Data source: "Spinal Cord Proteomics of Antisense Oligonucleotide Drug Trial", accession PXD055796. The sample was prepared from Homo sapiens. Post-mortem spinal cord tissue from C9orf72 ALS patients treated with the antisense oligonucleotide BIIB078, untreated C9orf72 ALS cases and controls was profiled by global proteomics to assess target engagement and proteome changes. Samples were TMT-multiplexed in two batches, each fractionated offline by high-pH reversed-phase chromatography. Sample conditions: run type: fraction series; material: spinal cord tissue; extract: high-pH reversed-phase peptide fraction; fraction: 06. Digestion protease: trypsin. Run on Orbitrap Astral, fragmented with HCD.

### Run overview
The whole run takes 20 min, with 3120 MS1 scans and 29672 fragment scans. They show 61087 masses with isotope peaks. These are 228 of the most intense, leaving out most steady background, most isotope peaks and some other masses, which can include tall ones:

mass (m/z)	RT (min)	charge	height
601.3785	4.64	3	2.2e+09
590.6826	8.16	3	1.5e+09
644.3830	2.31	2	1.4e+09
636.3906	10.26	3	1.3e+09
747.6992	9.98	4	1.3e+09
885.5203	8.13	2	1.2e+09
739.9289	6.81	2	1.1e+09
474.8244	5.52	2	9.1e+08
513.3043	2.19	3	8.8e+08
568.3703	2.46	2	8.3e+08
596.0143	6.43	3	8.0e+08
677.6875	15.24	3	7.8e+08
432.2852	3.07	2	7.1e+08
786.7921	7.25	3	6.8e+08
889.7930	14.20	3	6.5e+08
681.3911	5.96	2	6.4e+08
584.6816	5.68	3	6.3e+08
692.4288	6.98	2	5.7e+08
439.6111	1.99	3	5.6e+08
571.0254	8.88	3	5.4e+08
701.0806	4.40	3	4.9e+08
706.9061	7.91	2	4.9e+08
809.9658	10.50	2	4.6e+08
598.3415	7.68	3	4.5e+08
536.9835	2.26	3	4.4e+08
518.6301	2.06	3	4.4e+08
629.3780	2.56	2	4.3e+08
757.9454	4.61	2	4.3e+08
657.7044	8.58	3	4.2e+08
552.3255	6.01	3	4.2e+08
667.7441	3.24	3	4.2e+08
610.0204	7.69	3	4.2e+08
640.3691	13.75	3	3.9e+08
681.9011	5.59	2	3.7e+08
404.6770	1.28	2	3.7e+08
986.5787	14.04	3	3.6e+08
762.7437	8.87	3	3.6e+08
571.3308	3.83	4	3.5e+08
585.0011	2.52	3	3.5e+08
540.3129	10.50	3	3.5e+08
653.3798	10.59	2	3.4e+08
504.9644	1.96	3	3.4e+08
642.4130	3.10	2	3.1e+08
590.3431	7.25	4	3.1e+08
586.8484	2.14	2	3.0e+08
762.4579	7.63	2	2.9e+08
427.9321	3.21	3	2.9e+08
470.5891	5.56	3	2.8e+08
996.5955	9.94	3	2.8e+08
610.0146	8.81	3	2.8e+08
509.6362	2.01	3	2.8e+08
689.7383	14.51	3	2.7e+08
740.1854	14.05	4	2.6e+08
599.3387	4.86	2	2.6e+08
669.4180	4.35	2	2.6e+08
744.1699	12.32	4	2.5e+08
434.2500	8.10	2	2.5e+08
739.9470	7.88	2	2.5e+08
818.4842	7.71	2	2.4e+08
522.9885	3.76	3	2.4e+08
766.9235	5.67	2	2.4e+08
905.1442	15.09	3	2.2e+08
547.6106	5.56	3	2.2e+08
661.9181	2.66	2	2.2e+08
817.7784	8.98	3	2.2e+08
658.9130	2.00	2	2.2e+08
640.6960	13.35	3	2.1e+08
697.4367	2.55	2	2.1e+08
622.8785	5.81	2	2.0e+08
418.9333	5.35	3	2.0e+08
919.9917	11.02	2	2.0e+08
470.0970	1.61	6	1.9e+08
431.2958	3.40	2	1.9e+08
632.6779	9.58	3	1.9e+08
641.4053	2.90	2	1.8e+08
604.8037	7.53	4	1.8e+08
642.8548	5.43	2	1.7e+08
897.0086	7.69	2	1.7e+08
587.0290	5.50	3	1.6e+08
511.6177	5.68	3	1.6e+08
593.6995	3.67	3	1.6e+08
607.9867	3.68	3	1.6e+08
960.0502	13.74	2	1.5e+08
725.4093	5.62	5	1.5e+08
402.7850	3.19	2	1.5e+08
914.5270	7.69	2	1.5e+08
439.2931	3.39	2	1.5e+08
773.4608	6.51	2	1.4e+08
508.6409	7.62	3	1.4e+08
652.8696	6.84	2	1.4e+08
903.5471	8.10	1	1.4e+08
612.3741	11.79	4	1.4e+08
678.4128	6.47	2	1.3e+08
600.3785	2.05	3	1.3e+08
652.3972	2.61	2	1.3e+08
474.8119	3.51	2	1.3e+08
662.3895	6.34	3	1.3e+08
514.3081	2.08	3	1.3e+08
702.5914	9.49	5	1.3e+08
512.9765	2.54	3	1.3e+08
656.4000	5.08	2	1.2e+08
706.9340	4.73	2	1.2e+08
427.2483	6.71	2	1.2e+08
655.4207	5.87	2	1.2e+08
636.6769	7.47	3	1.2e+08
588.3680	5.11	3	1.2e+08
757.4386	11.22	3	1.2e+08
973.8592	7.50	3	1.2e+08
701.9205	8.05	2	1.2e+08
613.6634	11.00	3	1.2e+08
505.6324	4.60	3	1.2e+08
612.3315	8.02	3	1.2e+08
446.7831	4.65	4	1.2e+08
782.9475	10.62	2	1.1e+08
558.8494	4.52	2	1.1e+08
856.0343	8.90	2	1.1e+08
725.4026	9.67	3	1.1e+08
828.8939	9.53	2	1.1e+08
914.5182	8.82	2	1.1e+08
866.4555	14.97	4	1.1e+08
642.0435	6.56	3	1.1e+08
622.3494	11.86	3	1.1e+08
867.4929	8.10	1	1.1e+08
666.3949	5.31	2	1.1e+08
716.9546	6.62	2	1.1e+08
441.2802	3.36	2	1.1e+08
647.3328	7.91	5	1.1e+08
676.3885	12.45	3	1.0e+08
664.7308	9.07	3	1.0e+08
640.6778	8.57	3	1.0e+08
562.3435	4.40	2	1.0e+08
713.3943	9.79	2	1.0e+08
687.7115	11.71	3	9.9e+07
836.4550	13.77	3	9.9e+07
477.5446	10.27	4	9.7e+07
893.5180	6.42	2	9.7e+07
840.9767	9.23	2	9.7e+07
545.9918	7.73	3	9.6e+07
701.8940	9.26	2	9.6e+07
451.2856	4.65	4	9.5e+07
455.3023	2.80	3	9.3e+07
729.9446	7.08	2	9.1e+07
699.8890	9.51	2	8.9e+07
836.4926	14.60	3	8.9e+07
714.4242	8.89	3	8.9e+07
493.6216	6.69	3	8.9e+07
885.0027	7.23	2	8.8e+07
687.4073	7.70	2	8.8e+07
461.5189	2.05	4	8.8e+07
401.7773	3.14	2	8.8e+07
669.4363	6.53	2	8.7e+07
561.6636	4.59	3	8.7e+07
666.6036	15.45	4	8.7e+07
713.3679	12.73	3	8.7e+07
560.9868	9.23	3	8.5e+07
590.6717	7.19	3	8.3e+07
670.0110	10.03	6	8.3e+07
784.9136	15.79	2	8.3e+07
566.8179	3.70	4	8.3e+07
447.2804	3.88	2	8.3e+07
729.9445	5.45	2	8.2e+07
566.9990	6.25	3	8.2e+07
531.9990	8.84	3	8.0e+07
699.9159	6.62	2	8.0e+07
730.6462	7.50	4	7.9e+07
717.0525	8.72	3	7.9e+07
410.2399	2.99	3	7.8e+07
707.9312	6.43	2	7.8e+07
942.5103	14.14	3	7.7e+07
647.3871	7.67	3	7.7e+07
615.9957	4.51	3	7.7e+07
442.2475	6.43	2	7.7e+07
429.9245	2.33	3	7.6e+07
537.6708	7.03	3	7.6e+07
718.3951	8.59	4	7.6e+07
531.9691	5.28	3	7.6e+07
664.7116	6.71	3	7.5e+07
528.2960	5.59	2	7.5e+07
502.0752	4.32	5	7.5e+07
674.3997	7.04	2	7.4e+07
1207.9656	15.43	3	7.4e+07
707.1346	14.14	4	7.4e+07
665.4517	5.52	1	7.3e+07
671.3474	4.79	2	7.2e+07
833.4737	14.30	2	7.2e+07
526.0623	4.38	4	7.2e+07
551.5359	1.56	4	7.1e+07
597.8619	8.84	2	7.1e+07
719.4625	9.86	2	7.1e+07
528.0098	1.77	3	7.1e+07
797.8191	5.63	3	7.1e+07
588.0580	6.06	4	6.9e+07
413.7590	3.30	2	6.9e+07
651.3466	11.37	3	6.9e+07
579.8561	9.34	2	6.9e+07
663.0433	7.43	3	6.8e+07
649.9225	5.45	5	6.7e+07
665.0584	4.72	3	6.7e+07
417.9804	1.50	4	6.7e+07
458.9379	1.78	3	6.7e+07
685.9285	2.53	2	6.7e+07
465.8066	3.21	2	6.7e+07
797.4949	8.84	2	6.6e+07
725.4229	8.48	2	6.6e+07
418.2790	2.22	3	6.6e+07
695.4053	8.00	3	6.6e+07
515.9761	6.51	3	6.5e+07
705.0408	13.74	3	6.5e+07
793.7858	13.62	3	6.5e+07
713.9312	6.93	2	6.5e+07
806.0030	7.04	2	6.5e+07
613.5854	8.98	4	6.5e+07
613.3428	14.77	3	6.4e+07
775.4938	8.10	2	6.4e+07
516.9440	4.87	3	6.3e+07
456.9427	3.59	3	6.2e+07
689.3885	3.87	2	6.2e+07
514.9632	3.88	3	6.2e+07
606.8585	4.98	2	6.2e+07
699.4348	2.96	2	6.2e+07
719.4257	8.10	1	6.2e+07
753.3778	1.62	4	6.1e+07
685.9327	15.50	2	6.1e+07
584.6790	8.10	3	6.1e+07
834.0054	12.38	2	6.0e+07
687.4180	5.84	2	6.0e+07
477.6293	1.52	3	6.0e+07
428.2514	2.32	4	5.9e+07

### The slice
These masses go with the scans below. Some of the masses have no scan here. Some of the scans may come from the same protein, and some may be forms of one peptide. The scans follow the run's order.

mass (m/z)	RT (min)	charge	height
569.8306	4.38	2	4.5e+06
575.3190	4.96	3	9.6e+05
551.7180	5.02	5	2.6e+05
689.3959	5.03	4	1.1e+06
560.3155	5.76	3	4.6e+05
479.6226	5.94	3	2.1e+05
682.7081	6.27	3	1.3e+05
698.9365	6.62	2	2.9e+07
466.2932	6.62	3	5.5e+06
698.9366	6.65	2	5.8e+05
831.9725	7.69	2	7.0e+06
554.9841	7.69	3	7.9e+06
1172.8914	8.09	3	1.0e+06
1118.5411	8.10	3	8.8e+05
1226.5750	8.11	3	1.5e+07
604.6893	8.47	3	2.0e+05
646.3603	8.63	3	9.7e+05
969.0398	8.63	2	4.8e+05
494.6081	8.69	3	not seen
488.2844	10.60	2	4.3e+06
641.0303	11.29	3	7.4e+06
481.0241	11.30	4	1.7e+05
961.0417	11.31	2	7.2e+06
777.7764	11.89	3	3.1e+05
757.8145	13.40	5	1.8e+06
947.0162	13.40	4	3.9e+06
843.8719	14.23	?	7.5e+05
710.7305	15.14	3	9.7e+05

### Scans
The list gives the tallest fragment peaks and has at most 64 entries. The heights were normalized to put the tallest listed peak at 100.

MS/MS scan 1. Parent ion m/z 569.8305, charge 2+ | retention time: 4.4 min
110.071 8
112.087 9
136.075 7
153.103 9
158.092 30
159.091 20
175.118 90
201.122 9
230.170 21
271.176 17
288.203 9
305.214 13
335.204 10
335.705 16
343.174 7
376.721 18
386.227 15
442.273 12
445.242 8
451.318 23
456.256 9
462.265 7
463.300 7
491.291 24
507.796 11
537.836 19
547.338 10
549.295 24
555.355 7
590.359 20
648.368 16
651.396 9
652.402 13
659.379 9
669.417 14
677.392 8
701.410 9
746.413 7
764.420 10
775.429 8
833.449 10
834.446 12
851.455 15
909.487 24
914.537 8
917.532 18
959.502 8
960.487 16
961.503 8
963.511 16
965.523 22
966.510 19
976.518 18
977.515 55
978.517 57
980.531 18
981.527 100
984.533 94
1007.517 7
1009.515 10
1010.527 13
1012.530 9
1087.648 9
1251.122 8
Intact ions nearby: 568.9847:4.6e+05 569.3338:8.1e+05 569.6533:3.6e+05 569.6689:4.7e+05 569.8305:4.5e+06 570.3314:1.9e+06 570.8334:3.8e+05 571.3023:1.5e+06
Peaks accounted for: 112.087 = imm(R-NH3), 158.092 = y1-NH3, 159.091 = imm(W), 175.118 = y1, 271.176 = y2-NH3, 288.203 = y2, 305.214 = intact tag, 445.242 = y4-NH3, 462.265 = y4, 463.300 = a1, 491.291 = b1, 549.295 = y5, 590.359 = b2, 648.368 = y6, 659.379 = b3-H2O, 677.392 = b3, 746.413 = b4-H2O, 764.420 = b4, 833.449 = b5-H2O, 851.455 = b5
Peptide candidates:
1. (tmtpro)-WVSSSLR (confidence 99%)

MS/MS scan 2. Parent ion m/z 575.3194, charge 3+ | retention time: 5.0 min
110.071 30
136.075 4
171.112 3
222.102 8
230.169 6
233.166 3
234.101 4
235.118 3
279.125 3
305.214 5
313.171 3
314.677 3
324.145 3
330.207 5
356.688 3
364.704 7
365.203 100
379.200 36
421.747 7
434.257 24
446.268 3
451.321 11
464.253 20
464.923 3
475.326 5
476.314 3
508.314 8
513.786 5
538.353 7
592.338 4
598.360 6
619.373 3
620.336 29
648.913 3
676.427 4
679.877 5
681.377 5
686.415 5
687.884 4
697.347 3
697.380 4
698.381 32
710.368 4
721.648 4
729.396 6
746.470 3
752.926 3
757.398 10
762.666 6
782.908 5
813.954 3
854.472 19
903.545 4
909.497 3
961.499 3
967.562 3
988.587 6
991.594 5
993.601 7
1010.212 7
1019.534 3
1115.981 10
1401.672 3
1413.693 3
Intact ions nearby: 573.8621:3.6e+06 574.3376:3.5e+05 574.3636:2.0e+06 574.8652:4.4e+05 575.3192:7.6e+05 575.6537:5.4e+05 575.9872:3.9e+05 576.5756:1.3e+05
Peaks accounted for: 110.071 = imm(H), 171.112 = internal IG, 305.214 = intact tag, 324.145 = internal WH, 379.200 = b3^2, 434.257 = b1, 451.321 = y1, 464.253 = b5^2, 513.786 = b6^2, 538.353 = y2, 592.338 = a2, 620.336 = b2, 698.381 = y3, 729.396 = a3, 757.398 = b3, 854.472 = y5, 909.497 = b5-H2O, 967.562 = y6
Peptide candidates:
1. (tmtpro)-EWHIGVC(cam)SK(tmtpro) (confidence 99%)

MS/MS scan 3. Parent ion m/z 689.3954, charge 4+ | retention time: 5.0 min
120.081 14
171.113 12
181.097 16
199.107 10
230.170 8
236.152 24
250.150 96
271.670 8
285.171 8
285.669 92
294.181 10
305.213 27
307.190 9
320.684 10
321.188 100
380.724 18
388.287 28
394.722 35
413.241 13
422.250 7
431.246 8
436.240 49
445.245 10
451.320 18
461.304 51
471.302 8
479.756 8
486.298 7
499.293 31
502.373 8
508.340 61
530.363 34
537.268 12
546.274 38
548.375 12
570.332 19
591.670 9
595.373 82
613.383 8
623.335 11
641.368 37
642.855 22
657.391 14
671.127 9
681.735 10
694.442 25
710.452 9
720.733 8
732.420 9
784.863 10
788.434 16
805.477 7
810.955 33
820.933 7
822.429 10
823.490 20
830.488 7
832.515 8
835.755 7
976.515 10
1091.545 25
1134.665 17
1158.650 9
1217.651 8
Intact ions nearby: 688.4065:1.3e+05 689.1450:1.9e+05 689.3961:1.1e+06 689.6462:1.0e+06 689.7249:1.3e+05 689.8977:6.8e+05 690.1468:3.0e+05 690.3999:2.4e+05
Peaks accounted for: 120.081 = imm(F), 171.113 = internal PT-CO, 181.097 = internal PT-H2O, 199.107 = internal PT, 250.150 = b2^2, 285.669 = b3^2, 305.213 = intact tag, 321.188 = b4^2, 394.722 = b5^2, 436.240 = b6-H2O^2, 445.245 = b6^2, 451.320 = y1, 471.302 = a2, 479.756 = b7-H2O^2, 499.293 = b2, 508.340 = y2, 530.363 = internal PK(tmtpro), 537.268 = b8-H2O^2, 546.274 = b8^2, 570.332 = b3, 595.373 = y3, 641.368 = b4, 694.442 = y4, 720.733 = b15^3, 732.420 = internal SDPK(tmtpro), 788.434 = b5, 805.477 = y5-H2O, 810.955 = b10^2, 823.490 = y5, 832.515 = y10^2, 976.515 = b7, 1091.545 = b8, 1134.665 = y8
Peptide candidates:
1. (tmtpro)-GHAAFTSDPK(tmtpro)PTIEVSGK(tmtpro) (confidence 99%)

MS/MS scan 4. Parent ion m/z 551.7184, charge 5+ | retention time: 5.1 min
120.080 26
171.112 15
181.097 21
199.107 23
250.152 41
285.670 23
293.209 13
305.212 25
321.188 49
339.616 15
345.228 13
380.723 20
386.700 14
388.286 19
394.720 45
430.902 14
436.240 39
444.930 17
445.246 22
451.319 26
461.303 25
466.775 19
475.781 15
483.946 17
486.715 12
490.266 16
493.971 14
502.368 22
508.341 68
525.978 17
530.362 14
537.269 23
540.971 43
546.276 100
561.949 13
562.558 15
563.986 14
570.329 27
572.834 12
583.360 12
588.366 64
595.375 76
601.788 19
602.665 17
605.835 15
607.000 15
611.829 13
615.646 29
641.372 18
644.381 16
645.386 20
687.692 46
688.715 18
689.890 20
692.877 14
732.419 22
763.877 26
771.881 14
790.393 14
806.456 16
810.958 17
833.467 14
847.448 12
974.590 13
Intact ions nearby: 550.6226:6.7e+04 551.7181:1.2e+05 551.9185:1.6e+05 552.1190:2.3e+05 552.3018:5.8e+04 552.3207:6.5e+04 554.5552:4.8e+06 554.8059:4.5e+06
Same neutral mass as scan 3, at another charge and at about the same time. Shared peaks include that scan's b4^2, b5^2, b6^2, b8^2, b10^2, y1, y2 and y3.
Peaks accounted for: 120.080 = imm(F), 171.112 = internal PT-CO, 181.097 = internal PT-H2O, 199.107 = internal PT, 250.152 = b2^2, 285.670 = b3^2, 305.212 = intact tag, 321.188 = b4^2, 394.720 = b5^2, 436.240 = b6-H2O^2, 445.246 = b6^2, 451.319 = y1, 502.368 = internal PK(tmtpro)-CO, 508.341 = y2, 530.362 = internal PK(tmtpro), 537.269 = b8-H2O^2, 540.971 = b10^3, 546.276 = b8^2, 570.329 = b3, 595.375 = y3, 607.000 = b12^3, 641.372 = b4, 645.386 = internal DPK(tmtpro), 732.419 = internal SDPK(tmtpro), 806.456 = y5-NH3, 810.958 = b10^2
Peptide candidates:
1. (tmtpro)-GHAAFTSDPK(tmtpro)PTIEVSGK(tmtpro) (confidence 99%)

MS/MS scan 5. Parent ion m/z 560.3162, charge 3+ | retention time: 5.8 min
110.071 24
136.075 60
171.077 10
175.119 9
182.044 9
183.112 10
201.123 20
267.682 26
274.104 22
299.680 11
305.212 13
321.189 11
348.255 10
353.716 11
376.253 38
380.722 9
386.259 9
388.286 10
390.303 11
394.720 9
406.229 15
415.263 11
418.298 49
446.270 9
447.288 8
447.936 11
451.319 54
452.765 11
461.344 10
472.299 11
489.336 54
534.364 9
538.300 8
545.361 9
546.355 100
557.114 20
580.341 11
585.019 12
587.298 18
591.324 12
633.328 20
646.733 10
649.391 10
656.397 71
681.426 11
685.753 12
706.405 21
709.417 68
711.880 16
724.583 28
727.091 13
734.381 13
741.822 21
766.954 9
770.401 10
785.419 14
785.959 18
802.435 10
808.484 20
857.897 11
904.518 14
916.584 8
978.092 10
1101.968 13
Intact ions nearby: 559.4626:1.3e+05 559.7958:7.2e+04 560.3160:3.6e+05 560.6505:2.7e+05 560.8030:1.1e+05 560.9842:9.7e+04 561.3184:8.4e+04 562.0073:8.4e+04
Peaks accounted for: 136.075 = imm(Y), 267.682 = y2-CH4SO^2, 274.104 = internal TGD, 299.680 = y2^2, 305.212 = intact tag, 348.255 = a1, 376.253 = b1, 451.319 = y1, 461.344 = a2, 489.336 = b2, 546.355 = b3, 580.341 = y2-H2O, 587.298 = y8-NH3^2, 681.426 = a4, 706.405 = y4-CH4SO, 709.417 = b4, 770.401 = y4, 808.484 = b5
Peptide candidates:
1. (tmtpro)-ALGYVTGDM(ox)K(tmtpro) (confidence 99%)

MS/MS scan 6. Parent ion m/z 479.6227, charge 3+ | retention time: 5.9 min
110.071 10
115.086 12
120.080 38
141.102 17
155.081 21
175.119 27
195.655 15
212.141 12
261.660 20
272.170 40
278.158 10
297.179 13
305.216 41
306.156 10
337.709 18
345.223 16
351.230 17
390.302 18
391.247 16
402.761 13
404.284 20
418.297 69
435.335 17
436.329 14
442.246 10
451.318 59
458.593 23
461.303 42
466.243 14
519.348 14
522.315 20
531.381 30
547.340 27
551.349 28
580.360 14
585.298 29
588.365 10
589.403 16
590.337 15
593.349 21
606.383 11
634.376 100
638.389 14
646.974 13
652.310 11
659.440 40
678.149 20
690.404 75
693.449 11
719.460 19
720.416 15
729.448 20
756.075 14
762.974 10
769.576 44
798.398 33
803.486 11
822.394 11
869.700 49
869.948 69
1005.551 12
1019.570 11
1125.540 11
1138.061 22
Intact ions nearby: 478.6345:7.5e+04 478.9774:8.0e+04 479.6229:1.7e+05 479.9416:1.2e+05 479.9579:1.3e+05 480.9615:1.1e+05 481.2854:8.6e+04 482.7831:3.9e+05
Peaks accounted for: 110.071 = imm(H), 175.119 = y1, 261.660 = y4^2, 272.170 = y2, 297.179 = y5^2, 306.156 = internal PAH, 390.302 = a1, 418.297 = b1, 519.348 = a2, 522.315 = y4, 547.340 = b2, 593.349 = y5, 606.383 = a3, 634.376 = b3, 690.404 = y6, 729.448 = b4-H2O, 803.486 = y7, 1019.570 = y9
Peptide candidates:
1. (tmtpro)-LESLPAHLPR (confidence 99%)

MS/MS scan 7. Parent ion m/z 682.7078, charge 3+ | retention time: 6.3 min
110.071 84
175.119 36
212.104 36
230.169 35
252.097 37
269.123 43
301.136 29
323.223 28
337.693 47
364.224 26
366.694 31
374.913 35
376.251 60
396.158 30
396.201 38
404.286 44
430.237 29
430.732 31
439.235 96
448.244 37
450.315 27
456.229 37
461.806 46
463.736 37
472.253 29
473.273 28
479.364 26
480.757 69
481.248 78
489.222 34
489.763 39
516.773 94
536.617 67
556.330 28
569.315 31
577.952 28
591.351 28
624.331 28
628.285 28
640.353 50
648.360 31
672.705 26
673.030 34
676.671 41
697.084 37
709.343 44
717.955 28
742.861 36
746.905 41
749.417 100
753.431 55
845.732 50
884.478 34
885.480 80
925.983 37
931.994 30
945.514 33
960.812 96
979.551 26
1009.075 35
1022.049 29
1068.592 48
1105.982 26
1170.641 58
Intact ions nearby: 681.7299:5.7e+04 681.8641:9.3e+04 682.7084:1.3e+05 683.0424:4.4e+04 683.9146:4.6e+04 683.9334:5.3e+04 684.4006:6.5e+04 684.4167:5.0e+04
Peaks accounted for: 110.071 = imm(H), 175.119 = y1, 376.251 = b1, 456.229 = y4, 569.315 = y5, 591.351 = b3, 640.353 = y6, 749.417 = b5, 753.431 = y7, 884.478 = y8, 979.551 = y9-H2O, 1068.592 = y10
Peptide candidates:
1. (tmtpro)-ASQTGQTALMLAISHGR (confidence 98%)

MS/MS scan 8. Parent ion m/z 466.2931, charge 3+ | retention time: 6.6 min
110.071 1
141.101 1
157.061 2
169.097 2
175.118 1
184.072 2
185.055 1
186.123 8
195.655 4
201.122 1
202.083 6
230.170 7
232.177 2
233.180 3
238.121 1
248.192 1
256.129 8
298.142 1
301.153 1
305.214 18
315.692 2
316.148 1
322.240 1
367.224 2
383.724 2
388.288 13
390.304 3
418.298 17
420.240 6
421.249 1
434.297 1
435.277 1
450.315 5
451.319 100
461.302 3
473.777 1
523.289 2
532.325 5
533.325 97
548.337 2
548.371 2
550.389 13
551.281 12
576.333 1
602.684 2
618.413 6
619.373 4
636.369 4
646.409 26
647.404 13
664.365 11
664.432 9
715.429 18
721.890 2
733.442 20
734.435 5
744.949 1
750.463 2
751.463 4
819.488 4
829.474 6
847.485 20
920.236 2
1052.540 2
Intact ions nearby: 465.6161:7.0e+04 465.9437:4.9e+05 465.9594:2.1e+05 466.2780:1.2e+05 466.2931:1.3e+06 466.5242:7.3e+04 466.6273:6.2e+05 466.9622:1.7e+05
Peaks accounted for: 184.072 = internal SN-H2O, 201.122 = internal IS, 202.083 = internal SN, 298.142 = internal DIS-H2O, 305.214 = intact tag, 316.148 = internal DIS, 390.304 = a1, 418.298 = b1, 434.297 = y1-NH3, 451.319 = y1, 533.325 = b2, 550.389 = y2, 618.413 = a3, 646.409 = b3, 647.404 = y3-NH3, 664.432 = y3, 715.429 = b4-H2O, 733.442 = b4, 734.435 = y4-NH3, 751.463 = y4, 819.488 = a5, 829.474 = b5-H2O, 847.485 = b5
Peptide candidates:
1. (tmtpro)-LDISNVK(tmtpro) (confidence 90%)
2. (tmtpro)-IDISNVK(tmtpro) (confidence 10%)

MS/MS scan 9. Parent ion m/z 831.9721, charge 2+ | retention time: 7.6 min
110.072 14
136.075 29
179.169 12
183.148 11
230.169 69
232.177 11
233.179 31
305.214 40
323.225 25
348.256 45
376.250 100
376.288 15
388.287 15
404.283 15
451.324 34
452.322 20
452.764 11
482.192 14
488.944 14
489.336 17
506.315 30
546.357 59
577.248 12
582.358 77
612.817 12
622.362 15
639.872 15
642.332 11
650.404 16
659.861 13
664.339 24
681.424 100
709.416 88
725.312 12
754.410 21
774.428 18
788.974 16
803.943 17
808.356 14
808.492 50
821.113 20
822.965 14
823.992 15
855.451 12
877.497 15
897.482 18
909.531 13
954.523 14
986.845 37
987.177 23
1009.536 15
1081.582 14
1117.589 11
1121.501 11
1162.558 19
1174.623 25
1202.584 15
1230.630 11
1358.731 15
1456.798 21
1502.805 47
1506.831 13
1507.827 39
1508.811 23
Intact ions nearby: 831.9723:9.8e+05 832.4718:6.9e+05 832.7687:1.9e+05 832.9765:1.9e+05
Relative to scan 5, this peptide measures about 16.00 Da lighter. The peaks in common include scan 5's b1, b2, b3, b4, b5 and y1. Shifted by that mass: that scan's y4 to 754.410.
Peaks accounted for: 136.075 = imm(Y), 305.214 = intact tag, 348.256 = a1, 376.250 = b1, 451.324 = y1, 489.336 = b2, 546.357 = b3, 582.358 = y2, 681.424 = a4, 709.416 = b4, 754.410 = y4, 808.492 = b5, 822.965 = p-H2O^2, 855.451 = y5, 909.531 = b6, 954.523 = y6, 1081.582 = b8, 1117.589 = y7, 1174.623 = y8
Peptide candidates:
1. (tmtpro)-ALGYVTGDMK(tmtpro) (confidence 99%)

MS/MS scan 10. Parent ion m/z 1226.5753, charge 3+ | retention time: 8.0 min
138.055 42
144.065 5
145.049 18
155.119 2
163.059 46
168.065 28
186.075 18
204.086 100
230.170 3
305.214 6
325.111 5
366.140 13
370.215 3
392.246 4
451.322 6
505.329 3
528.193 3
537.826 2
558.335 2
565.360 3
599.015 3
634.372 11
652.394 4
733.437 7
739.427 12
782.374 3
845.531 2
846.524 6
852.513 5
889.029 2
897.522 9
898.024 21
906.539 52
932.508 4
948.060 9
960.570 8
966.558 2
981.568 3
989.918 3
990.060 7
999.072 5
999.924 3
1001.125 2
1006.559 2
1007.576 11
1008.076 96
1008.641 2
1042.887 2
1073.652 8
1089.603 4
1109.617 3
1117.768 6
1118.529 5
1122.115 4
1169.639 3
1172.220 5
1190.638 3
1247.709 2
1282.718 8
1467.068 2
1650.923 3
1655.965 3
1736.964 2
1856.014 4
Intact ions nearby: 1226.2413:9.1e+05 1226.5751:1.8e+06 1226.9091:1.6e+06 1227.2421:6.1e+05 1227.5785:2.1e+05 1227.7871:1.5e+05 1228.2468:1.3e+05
Peaks accounted for: 138.055 = oxonium HexNAc fragment, 144.065 = oxonium HexNAc fragment, 168.065 = oxonium HexNAc-2H2O, 186.075 = oxonium HexNAc-H2O, 204.086 = oxonium HexNAc, 305.214 = intact tag, 366.140 = oxonium HexHexNAc, 370.215 = y4^2, 392.246 = b1, 451.322 = y1, 505.329 = b2, 528.193 = oxonium Hex2HexNAc, 565.360 = y2, 634.372 = b3, 652.394 = y3, 733.437 = b4, 739.427 = y4, 846.524 = b5, 852.513 = y5, 906.539 = Y0^2, 960.570 = b6, 966.558 = y6, 1008.076 = Y1^2, 1073.652 = b7, 1109.617 = Y2^2, 1190.638 = Y3^2, 1247.709 = b9
Peptide candidates:
1. (tmtpro)-SLEVLN(HexNAc2Hex9)LSSNK(tmtpro) at M+1 (confidence 90%)

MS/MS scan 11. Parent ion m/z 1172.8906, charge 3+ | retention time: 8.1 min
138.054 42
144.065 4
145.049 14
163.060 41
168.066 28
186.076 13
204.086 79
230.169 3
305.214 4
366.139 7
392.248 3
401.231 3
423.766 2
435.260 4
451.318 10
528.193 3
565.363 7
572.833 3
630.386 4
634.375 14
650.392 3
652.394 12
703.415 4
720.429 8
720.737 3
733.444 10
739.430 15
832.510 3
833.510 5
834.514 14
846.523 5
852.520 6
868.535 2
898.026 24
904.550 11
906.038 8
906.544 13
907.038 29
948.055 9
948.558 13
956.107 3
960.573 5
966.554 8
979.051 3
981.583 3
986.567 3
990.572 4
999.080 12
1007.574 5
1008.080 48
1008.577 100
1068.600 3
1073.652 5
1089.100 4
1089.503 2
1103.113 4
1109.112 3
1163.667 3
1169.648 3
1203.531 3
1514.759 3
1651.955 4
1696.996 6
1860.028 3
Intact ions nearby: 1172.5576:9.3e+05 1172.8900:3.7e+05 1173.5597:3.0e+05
Peaks accounted for: 138.054 = oxonium HexNAc fragment, 144.065 = oxonium HexNAc fragment, 168.066 = oxonium HexNAc-2H2O, 186.076 = oxonium HexNAc-H2O, 204.086 = oxonium HexNAc, 305.214 = intact tag, 366.139 = oxonium HexHexNAc, 392.248 = b1, 451.318 = y1, 528.193 = oxonium Hex2HexNAc, 565.363 = y2, 634.375 = b3, 652.394 = y3, 733.444 = b4, 739.430 = y4, 834.514 = y5-H2O, 846.523 = b5, 852.520 = y5, 906.544 = Y0^2, 907.038 = Y0^2 isotope, 948.558 = y6-H2O, 960.573 = b6, 966.554 = y6, 1008.080 = Y1^2, 1008.577 = Y1^2 isotope, 1073.652 = b7
Peptide candidates:
1. (tmtpro)-SLEVLN(HexNAc2Hex8)LSSNK(tmtpro) at M+2 (confidence 90%)

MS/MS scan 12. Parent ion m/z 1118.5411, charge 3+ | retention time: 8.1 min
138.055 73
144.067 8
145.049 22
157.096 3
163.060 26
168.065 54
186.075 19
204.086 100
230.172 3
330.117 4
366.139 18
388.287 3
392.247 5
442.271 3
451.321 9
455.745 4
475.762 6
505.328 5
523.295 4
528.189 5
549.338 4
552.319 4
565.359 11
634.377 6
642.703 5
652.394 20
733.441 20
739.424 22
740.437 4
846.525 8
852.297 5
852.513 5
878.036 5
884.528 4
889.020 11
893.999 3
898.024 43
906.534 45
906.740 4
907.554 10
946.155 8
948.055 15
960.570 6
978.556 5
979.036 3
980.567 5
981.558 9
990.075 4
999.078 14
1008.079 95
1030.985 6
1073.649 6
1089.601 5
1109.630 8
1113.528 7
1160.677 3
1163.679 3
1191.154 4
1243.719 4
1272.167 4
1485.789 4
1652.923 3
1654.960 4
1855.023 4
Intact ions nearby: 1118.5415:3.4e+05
Peaks accounted for: 138.055 = oxonium HexNAc fragment, 144.067 = oxonium HexNAc fragment, 168.065 = oxonium HexNAc-2H2O, 186.075 = oxonium HexNAc-H2O, 204.086 = oxonium HexNAc, 366.139 = oxonium HexHexNAc, 392.247 = b1, 451.321 = y1, 505.328 = b2, 528.189 = oxonium Hex2HexNAc, 565.359 = y2, 634.377 = b3, 652.394 = y3, 733.441 = b4, 739.424 = y4, 846.525 = b5, 852.513 = y5, 906.534 = Y0^2, 960.570 = b6, 1008.079 = Y1^2, 1073.649 = b7, 1109.630 = Y2^2, 1160.677 = b8
Peptide candidates:
1. (tmtpro)-SLEVLN(HexNAc2Hex7)LSSNK(tmtpro) at M+1 (confidence 90%)

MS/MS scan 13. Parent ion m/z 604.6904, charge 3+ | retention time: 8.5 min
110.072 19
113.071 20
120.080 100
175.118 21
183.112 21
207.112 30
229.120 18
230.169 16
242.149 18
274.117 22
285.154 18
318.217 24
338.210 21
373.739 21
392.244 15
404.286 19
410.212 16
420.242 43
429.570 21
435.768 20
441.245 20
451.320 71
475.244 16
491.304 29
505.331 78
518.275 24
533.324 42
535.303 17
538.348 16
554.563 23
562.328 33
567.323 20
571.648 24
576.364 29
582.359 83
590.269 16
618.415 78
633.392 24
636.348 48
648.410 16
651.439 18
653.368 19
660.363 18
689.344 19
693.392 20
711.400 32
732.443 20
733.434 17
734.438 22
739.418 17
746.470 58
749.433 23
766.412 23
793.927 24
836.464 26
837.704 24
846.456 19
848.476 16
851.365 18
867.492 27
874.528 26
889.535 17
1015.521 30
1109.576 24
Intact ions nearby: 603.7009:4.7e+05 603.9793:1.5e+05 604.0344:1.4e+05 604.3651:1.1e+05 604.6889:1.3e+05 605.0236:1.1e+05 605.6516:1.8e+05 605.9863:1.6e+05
Peaks accounted for: 392.244 = b1, 441.245 = internal LQQA, 451.320 = y1, 505.331 = b2, 582.359 = y2, 618.415 = b3, 693.392 = y3-H2O, 711.400 = y3, 746.470 = b4, 867.492 = y5, 874.528 = b5
Peptide candidates:
1. (tmtpro)-SILQQAGVEMK(tmtpro) (confidence 99%)

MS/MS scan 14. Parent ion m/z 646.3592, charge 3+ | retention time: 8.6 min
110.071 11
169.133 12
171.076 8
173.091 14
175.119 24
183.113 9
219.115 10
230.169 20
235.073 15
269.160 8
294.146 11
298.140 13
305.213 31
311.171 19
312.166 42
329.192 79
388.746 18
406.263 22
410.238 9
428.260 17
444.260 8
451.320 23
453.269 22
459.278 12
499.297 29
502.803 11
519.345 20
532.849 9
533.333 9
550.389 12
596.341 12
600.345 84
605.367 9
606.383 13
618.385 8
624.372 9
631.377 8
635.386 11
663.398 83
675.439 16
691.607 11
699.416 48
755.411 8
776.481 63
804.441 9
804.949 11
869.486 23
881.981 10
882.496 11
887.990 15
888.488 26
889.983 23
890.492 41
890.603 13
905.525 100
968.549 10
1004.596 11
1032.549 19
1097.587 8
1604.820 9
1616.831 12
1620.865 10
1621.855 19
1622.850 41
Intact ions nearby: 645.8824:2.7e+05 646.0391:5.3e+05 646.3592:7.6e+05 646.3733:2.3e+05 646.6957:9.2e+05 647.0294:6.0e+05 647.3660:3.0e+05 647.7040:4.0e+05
Peaks accounted for: 173.091 = internal TA, 175.119 = y1, 235.073 = internal SM(ox), 305.213 = intact tag, 312.166 = y3-NH3, 329.192 = y3, 406.263 = b1, 428.260 = y4, 499.297 = y5, 519.345 = b2, 600.345 = y6, 663.398 = b4, 699.416 = y7, 776.481 = b5, 869.486 = y9-CH4SO, 905.525 = b6, 968.549 = y10-CH4SO, 1004.596 = b7, 1032.549 = y10, 1097.587 = y11-CH4SO
Peptide candidates:
1. (tmtpro)-TLSGLEVSM(ox)VTAVPGR (confidence 99%)

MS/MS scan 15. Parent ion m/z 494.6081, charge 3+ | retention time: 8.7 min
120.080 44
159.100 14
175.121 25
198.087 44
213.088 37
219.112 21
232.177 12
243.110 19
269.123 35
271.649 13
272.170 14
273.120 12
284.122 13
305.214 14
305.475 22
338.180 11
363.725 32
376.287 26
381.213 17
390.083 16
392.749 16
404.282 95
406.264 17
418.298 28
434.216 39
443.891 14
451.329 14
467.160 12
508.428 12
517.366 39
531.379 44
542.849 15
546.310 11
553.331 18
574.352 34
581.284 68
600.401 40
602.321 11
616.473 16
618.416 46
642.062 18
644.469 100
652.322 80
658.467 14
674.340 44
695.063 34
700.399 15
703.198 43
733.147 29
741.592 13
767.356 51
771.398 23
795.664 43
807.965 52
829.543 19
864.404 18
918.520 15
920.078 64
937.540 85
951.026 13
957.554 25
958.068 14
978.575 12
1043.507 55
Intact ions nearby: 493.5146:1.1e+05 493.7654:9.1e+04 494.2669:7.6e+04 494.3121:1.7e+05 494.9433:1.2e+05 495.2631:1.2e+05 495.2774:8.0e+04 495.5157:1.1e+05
Peaks accounted for: 120.080 = imm(F), 175.121 = y1, 284.122 = internal PDA, 305.214 = intact tag, 376.287 = a1, 404.282 = b1, 434.216 = y3, 517.366 = b2, 581.284 = y4, 600.401 = b3-H2O, 618.416 = b3, 652.322 = y5, 767.356 = y6, 864.404 = y7
Peptide candidates:
1. (tmtpro)-VLTPDAFVC(cam)R (confidence 99%)

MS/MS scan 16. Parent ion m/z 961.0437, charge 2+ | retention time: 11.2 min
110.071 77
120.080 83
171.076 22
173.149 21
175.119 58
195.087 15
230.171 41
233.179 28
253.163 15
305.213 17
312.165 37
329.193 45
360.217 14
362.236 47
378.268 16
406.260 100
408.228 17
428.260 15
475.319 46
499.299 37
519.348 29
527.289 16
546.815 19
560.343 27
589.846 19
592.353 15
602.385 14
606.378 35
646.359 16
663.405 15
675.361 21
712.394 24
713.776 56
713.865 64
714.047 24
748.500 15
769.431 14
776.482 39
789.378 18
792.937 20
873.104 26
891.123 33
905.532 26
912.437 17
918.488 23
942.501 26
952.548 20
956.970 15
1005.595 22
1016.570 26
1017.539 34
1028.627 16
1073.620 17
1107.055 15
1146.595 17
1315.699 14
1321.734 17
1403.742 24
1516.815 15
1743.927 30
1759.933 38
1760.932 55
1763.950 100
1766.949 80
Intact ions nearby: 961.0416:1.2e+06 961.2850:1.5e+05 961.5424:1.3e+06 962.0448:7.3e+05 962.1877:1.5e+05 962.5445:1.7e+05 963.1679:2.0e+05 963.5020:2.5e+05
Against scan 14, this peptide measures about 15.98 Da lighter. Shared peaks include scan 14's b2, b4, b5, b6, y1, y3, y4 and y5. Moved by the same mass: scan 14's y10 to 1016.570.
Peaks accounted for: 175.119 = y1, 305.213 = intact tag, 312.165 = y3-NH3, 329.193 = y3, 378.268 = a1, 406.260 = b1, 428.260 = y4, 499.299 = y5, 519.348 = b2, 606.378 = b3, 663.405 = b4, 776.482 = b5, 905.532 = b6, 1016.570 = y10, 1073.620 = b8-H2O, 1315.699 = y13, 1321.734 = b10
Peptide candidates:
1. (tmtpro)-TLSGLEVSMVTAVPGR (confidence 99%)

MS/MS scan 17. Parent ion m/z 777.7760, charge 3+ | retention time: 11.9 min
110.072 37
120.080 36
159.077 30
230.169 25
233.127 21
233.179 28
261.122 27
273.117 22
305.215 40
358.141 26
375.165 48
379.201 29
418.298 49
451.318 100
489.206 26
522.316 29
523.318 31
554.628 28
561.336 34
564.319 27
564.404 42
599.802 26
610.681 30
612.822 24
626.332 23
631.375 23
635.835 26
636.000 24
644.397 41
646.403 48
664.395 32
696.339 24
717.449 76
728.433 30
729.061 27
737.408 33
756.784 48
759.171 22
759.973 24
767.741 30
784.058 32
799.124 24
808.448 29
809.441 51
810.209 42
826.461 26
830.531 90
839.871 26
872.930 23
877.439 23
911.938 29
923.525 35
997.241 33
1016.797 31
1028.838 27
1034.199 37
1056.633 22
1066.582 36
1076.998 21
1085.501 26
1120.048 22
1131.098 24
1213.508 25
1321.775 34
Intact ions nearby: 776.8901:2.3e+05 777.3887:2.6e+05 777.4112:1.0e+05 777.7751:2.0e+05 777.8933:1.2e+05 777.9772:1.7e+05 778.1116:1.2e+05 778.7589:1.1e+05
Peaks accounted for: 305.215 = intact tag, 375.165 = internal PYN, 418.298 = b1, 451.318 = y1, 564.319 = y7^2, 612.822 = y8-NH3^2, 646.403 = b3, 717.449 = b4, 808.448 = y4-H2O, 809.441 = y4-NH3, 826.461 = y4, 830.531 = b5
Peptide candidates:
1. (tmtpro)-LVEALPYNTSLVEM(ox)K(tmtpro) (confidence 99%)

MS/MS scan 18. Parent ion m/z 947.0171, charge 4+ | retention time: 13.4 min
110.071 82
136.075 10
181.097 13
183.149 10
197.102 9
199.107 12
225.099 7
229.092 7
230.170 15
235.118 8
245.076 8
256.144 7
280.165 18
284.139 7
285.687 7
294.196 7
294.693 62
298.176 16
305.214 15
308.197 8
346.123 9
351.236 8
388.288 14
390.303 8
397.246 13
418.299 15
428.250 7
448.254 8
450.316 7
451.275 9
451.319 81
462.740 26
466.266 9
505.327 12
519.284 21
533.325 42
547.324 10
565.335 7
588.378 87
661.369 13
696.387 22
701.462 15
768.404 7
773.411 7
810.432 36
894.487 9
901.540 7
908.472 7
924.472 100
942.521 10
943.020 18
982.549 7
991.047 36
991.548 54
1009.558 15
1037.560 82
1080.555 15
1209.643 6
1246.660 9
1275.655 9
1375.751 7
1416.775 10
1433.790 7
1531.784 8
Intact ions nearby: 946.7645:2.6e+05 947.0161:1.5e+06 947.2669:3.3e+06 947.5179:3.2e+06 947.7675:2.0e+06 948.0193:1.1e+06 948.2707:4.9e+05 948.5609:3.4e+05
Peaks accounted for: 110.071 = imm(H), 136.075 = imm(Y), 181.097 = internal PT-H2O, 197.102 = internal SH-CO, 199.107 = internal PT, 225.099 = internal SH, 229.092 = internal NN, 235.118 = internal HP, 245.076 = internal ED, 280.165 = internal PTV-H2O, 294.693 = y2^2, 298.176 = internal PTV, 305.214 = intact tag, 308.197 = internal PPI, 346.123 = internal TED, 351.236 = y3^2, 390.303 = a1, 397.246 = internal PTVV, 418.299 = b1, 451.275 = y5^2, 451.319 = y1, 466.266 = internal PPIGT, 505.327 = a2, 533.325 = b2, 565.335 = internal PPIGTV, 588.378 = y2, 696.387 = b3, 701.462 = y3, 810.432 = b4, 901.540 = y5, 924.472 = b5, 942.521 = y15^2, 943.020 = y15^2 isotope, 991.047 = y16^2, 991.548 = y16^2 isotope, 1009.558 = a6, 1037.560 = b6, 1246.660 = y8, 1416.775 = y10, 1433.790 = b10
Peptide candidates:
1. (tmtpro)-LDYNNIPTVVFSHPPIGTVGLTEDEAIHK(tmtpro) (confidence 99%)

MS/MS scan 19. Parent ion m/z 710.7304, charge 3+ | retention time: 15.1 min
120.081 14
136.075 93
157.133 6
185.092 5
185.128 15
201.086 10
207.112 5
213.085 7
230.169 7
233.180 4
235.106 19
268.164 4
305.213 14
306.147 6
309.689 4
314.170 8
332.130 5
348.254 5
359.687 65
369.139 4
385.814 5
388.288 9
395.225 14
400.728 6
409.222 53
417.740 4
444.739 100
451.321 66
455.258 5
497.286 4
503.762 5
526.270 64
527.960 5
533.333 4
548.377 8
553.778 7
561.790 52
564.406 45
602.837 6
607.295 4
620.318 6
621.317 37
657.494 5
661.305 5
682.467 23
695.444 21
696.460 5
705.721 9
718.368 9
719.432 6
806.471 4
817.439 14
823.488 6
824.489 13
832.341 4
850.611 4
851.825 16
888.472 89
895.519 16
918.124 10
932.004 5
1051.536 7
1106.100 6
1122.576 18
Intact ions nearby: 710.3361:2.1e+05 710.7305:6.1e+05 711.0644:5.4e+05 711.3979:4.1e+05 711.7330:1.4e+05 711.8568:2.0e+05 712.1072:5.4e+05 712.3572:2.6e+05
Peaks accounted for: 136.075 = imm(Y), 268.164 = internal PVA, 305.213 = intact tag, 306.147 = internal AYA, 314.170 = internal LAE, 332.130 = internal AEM, 451.321 = y1, 564.406 = y2, 621.317 = b3, 695.444 = y3, 718.368 = b4, 806.471 = y4-H2O, 817.439 = b5, 824.489 = y4, 888.472 = b6, 895.519 = y5, 1051.536 = b7, 1122.576 = b8
Peptide candidates:
1. (tmtpro)-SNDPVAYALAEMLK(tmtpro) (confidence 99%)

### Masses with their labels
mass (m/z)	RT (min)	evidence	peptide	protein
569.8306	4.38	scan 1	(tmtpro)-WVSSSLR	BTN3A3 (or a close relative)
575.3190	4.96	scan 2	(tmtpro)-EWHIGVC(cam)SK(tmtpro)	BTN3A3 (or a close relative)
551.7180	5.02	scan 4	(tmtpro)-GHAAFTSDPK(tmtpro)PTIEVSGK(tmtpro)	GSR
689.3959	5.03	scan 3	(tmtpro)-GHAAFTSDPK(tmtpro)PTIEVSGK(tmtpro)	GSR
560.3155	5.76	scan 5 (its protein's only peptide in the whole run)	(tmtpro)-ALGYVTGDM(ox)K(tmtpro)	SLC14A1 (rests on one peptide)
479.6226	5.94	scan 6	(tmtpro)-LESLPAHLPR	OMG
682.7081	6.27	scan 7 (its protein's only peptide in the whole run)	(tmtpro)-ASQTGQTALMLAISHGR	KANK3 (rests on one peptide)
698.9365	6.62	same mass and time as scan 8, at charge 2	(tmtpro)-LDISNVK(tmtpro)	DDX3X (or a close relative)
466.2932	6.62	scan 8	(tmtpro)-LDISNVK(tmtpro)	DDX3X (or a close relative)
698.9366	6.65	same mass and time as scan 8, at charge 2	(tmtpro)-LDISNVK(tmtpro)	DDX3X (or a close relative)
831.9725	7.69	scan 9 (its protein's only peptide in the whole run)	(tmtpro)-ALGYVTGDMK(tmtpro)	SLC14A1 (rests on one peptide)
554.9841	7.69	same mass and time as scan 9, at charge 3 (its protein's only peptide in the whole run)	(tmtpro)-ALGYVTGDMK(tmtpro)	SLC14A1 (rests on one peptide)
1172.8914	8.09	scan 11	(tmtpro)-SLEVLN(HexNAc2Hex8)LSSNK(tmtpro) at M+2	OMG
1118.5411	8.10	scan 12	(tmtpro)-SLEVLN(HexNAc2Hex7)LSSNK(tmtpro) at M+1	OMG
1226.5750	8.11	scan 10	(tmtpro)-SLEVLN(HexNAc2Hex9)LSSNK(tmtpro) at M+1	OMG
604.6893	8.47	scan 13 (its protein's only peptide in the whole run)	(tmtpro)-SILQQAGVEMK(tmtpro)	PARP9 (rests on one peptide)
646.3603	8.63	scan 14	(tmtpro)-TLSGLEVSM(ox)VTAVPGR	GSR
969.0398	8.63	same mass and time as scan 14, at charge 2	(tmtpro)-TLSGLEVSM(ox)VTAVPGR	GSR
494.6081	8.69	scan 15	(tmtpro)-VLTPDAFVC(cam)R	KLKB1
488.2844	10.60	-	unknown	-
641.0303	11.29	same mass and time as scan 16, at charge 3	(tmtpro)-TLSGLEVSMVTAVPGR	GSR
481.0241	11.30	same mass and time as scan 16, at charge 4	(tmtpro)-TLSGLEVSMVTAVPGR	GSR
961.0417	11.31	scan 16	(tmtpro)-TLSGLEVSMVTAVPGR	GSR
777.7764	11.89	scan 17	(tmtpro)-LVEALPYNTSLVEM(ox)K(tmtpro)	TMOD1
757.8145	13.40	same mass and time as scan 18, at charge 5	(tmtpro)-LDYNNIPTVVFSHPPIGTVGLTEDEAIHK(tmtpro)	GSR
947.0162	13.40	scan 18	(tmtpro)-LDYNNIPTVVFSHPPIGTVGLTEDEAIHK(tmtpro)	GSR
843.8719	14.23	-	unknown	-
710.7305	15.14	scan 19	(tmtpro)-SNDPVAYALAEMLK(tmtpro)	TMOD1

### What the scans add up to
- Scans 1 and 2: 2 peptides of Butyrophilin subfamily 3 member A3 (BTN3A3, O00478). These scans cover residues 67-73 and 406-414 of its 584 residues. Each could also come from a close relative.
- Scans 3, 4, 14, 16 and 18: 3 peptides of Glutathione reductase, mitochondrial (GSR, P00390). These scans cover residues 172-189, 301-316 and 406-434 of its 522 residues.
- Scans 6, 10, 11 and 12: 2 peptides of Oligodendrocyte-myelin glycoprotein (OMG, P23515). These scans cover residues 90-99 and 147-157 of its 440 residues.
- Scans 17 and 19: 2 peptides of Tropomodulin-1 (TMOD1, P28289). These scans cover residues 236-249 and 272-286 of its 359 residues.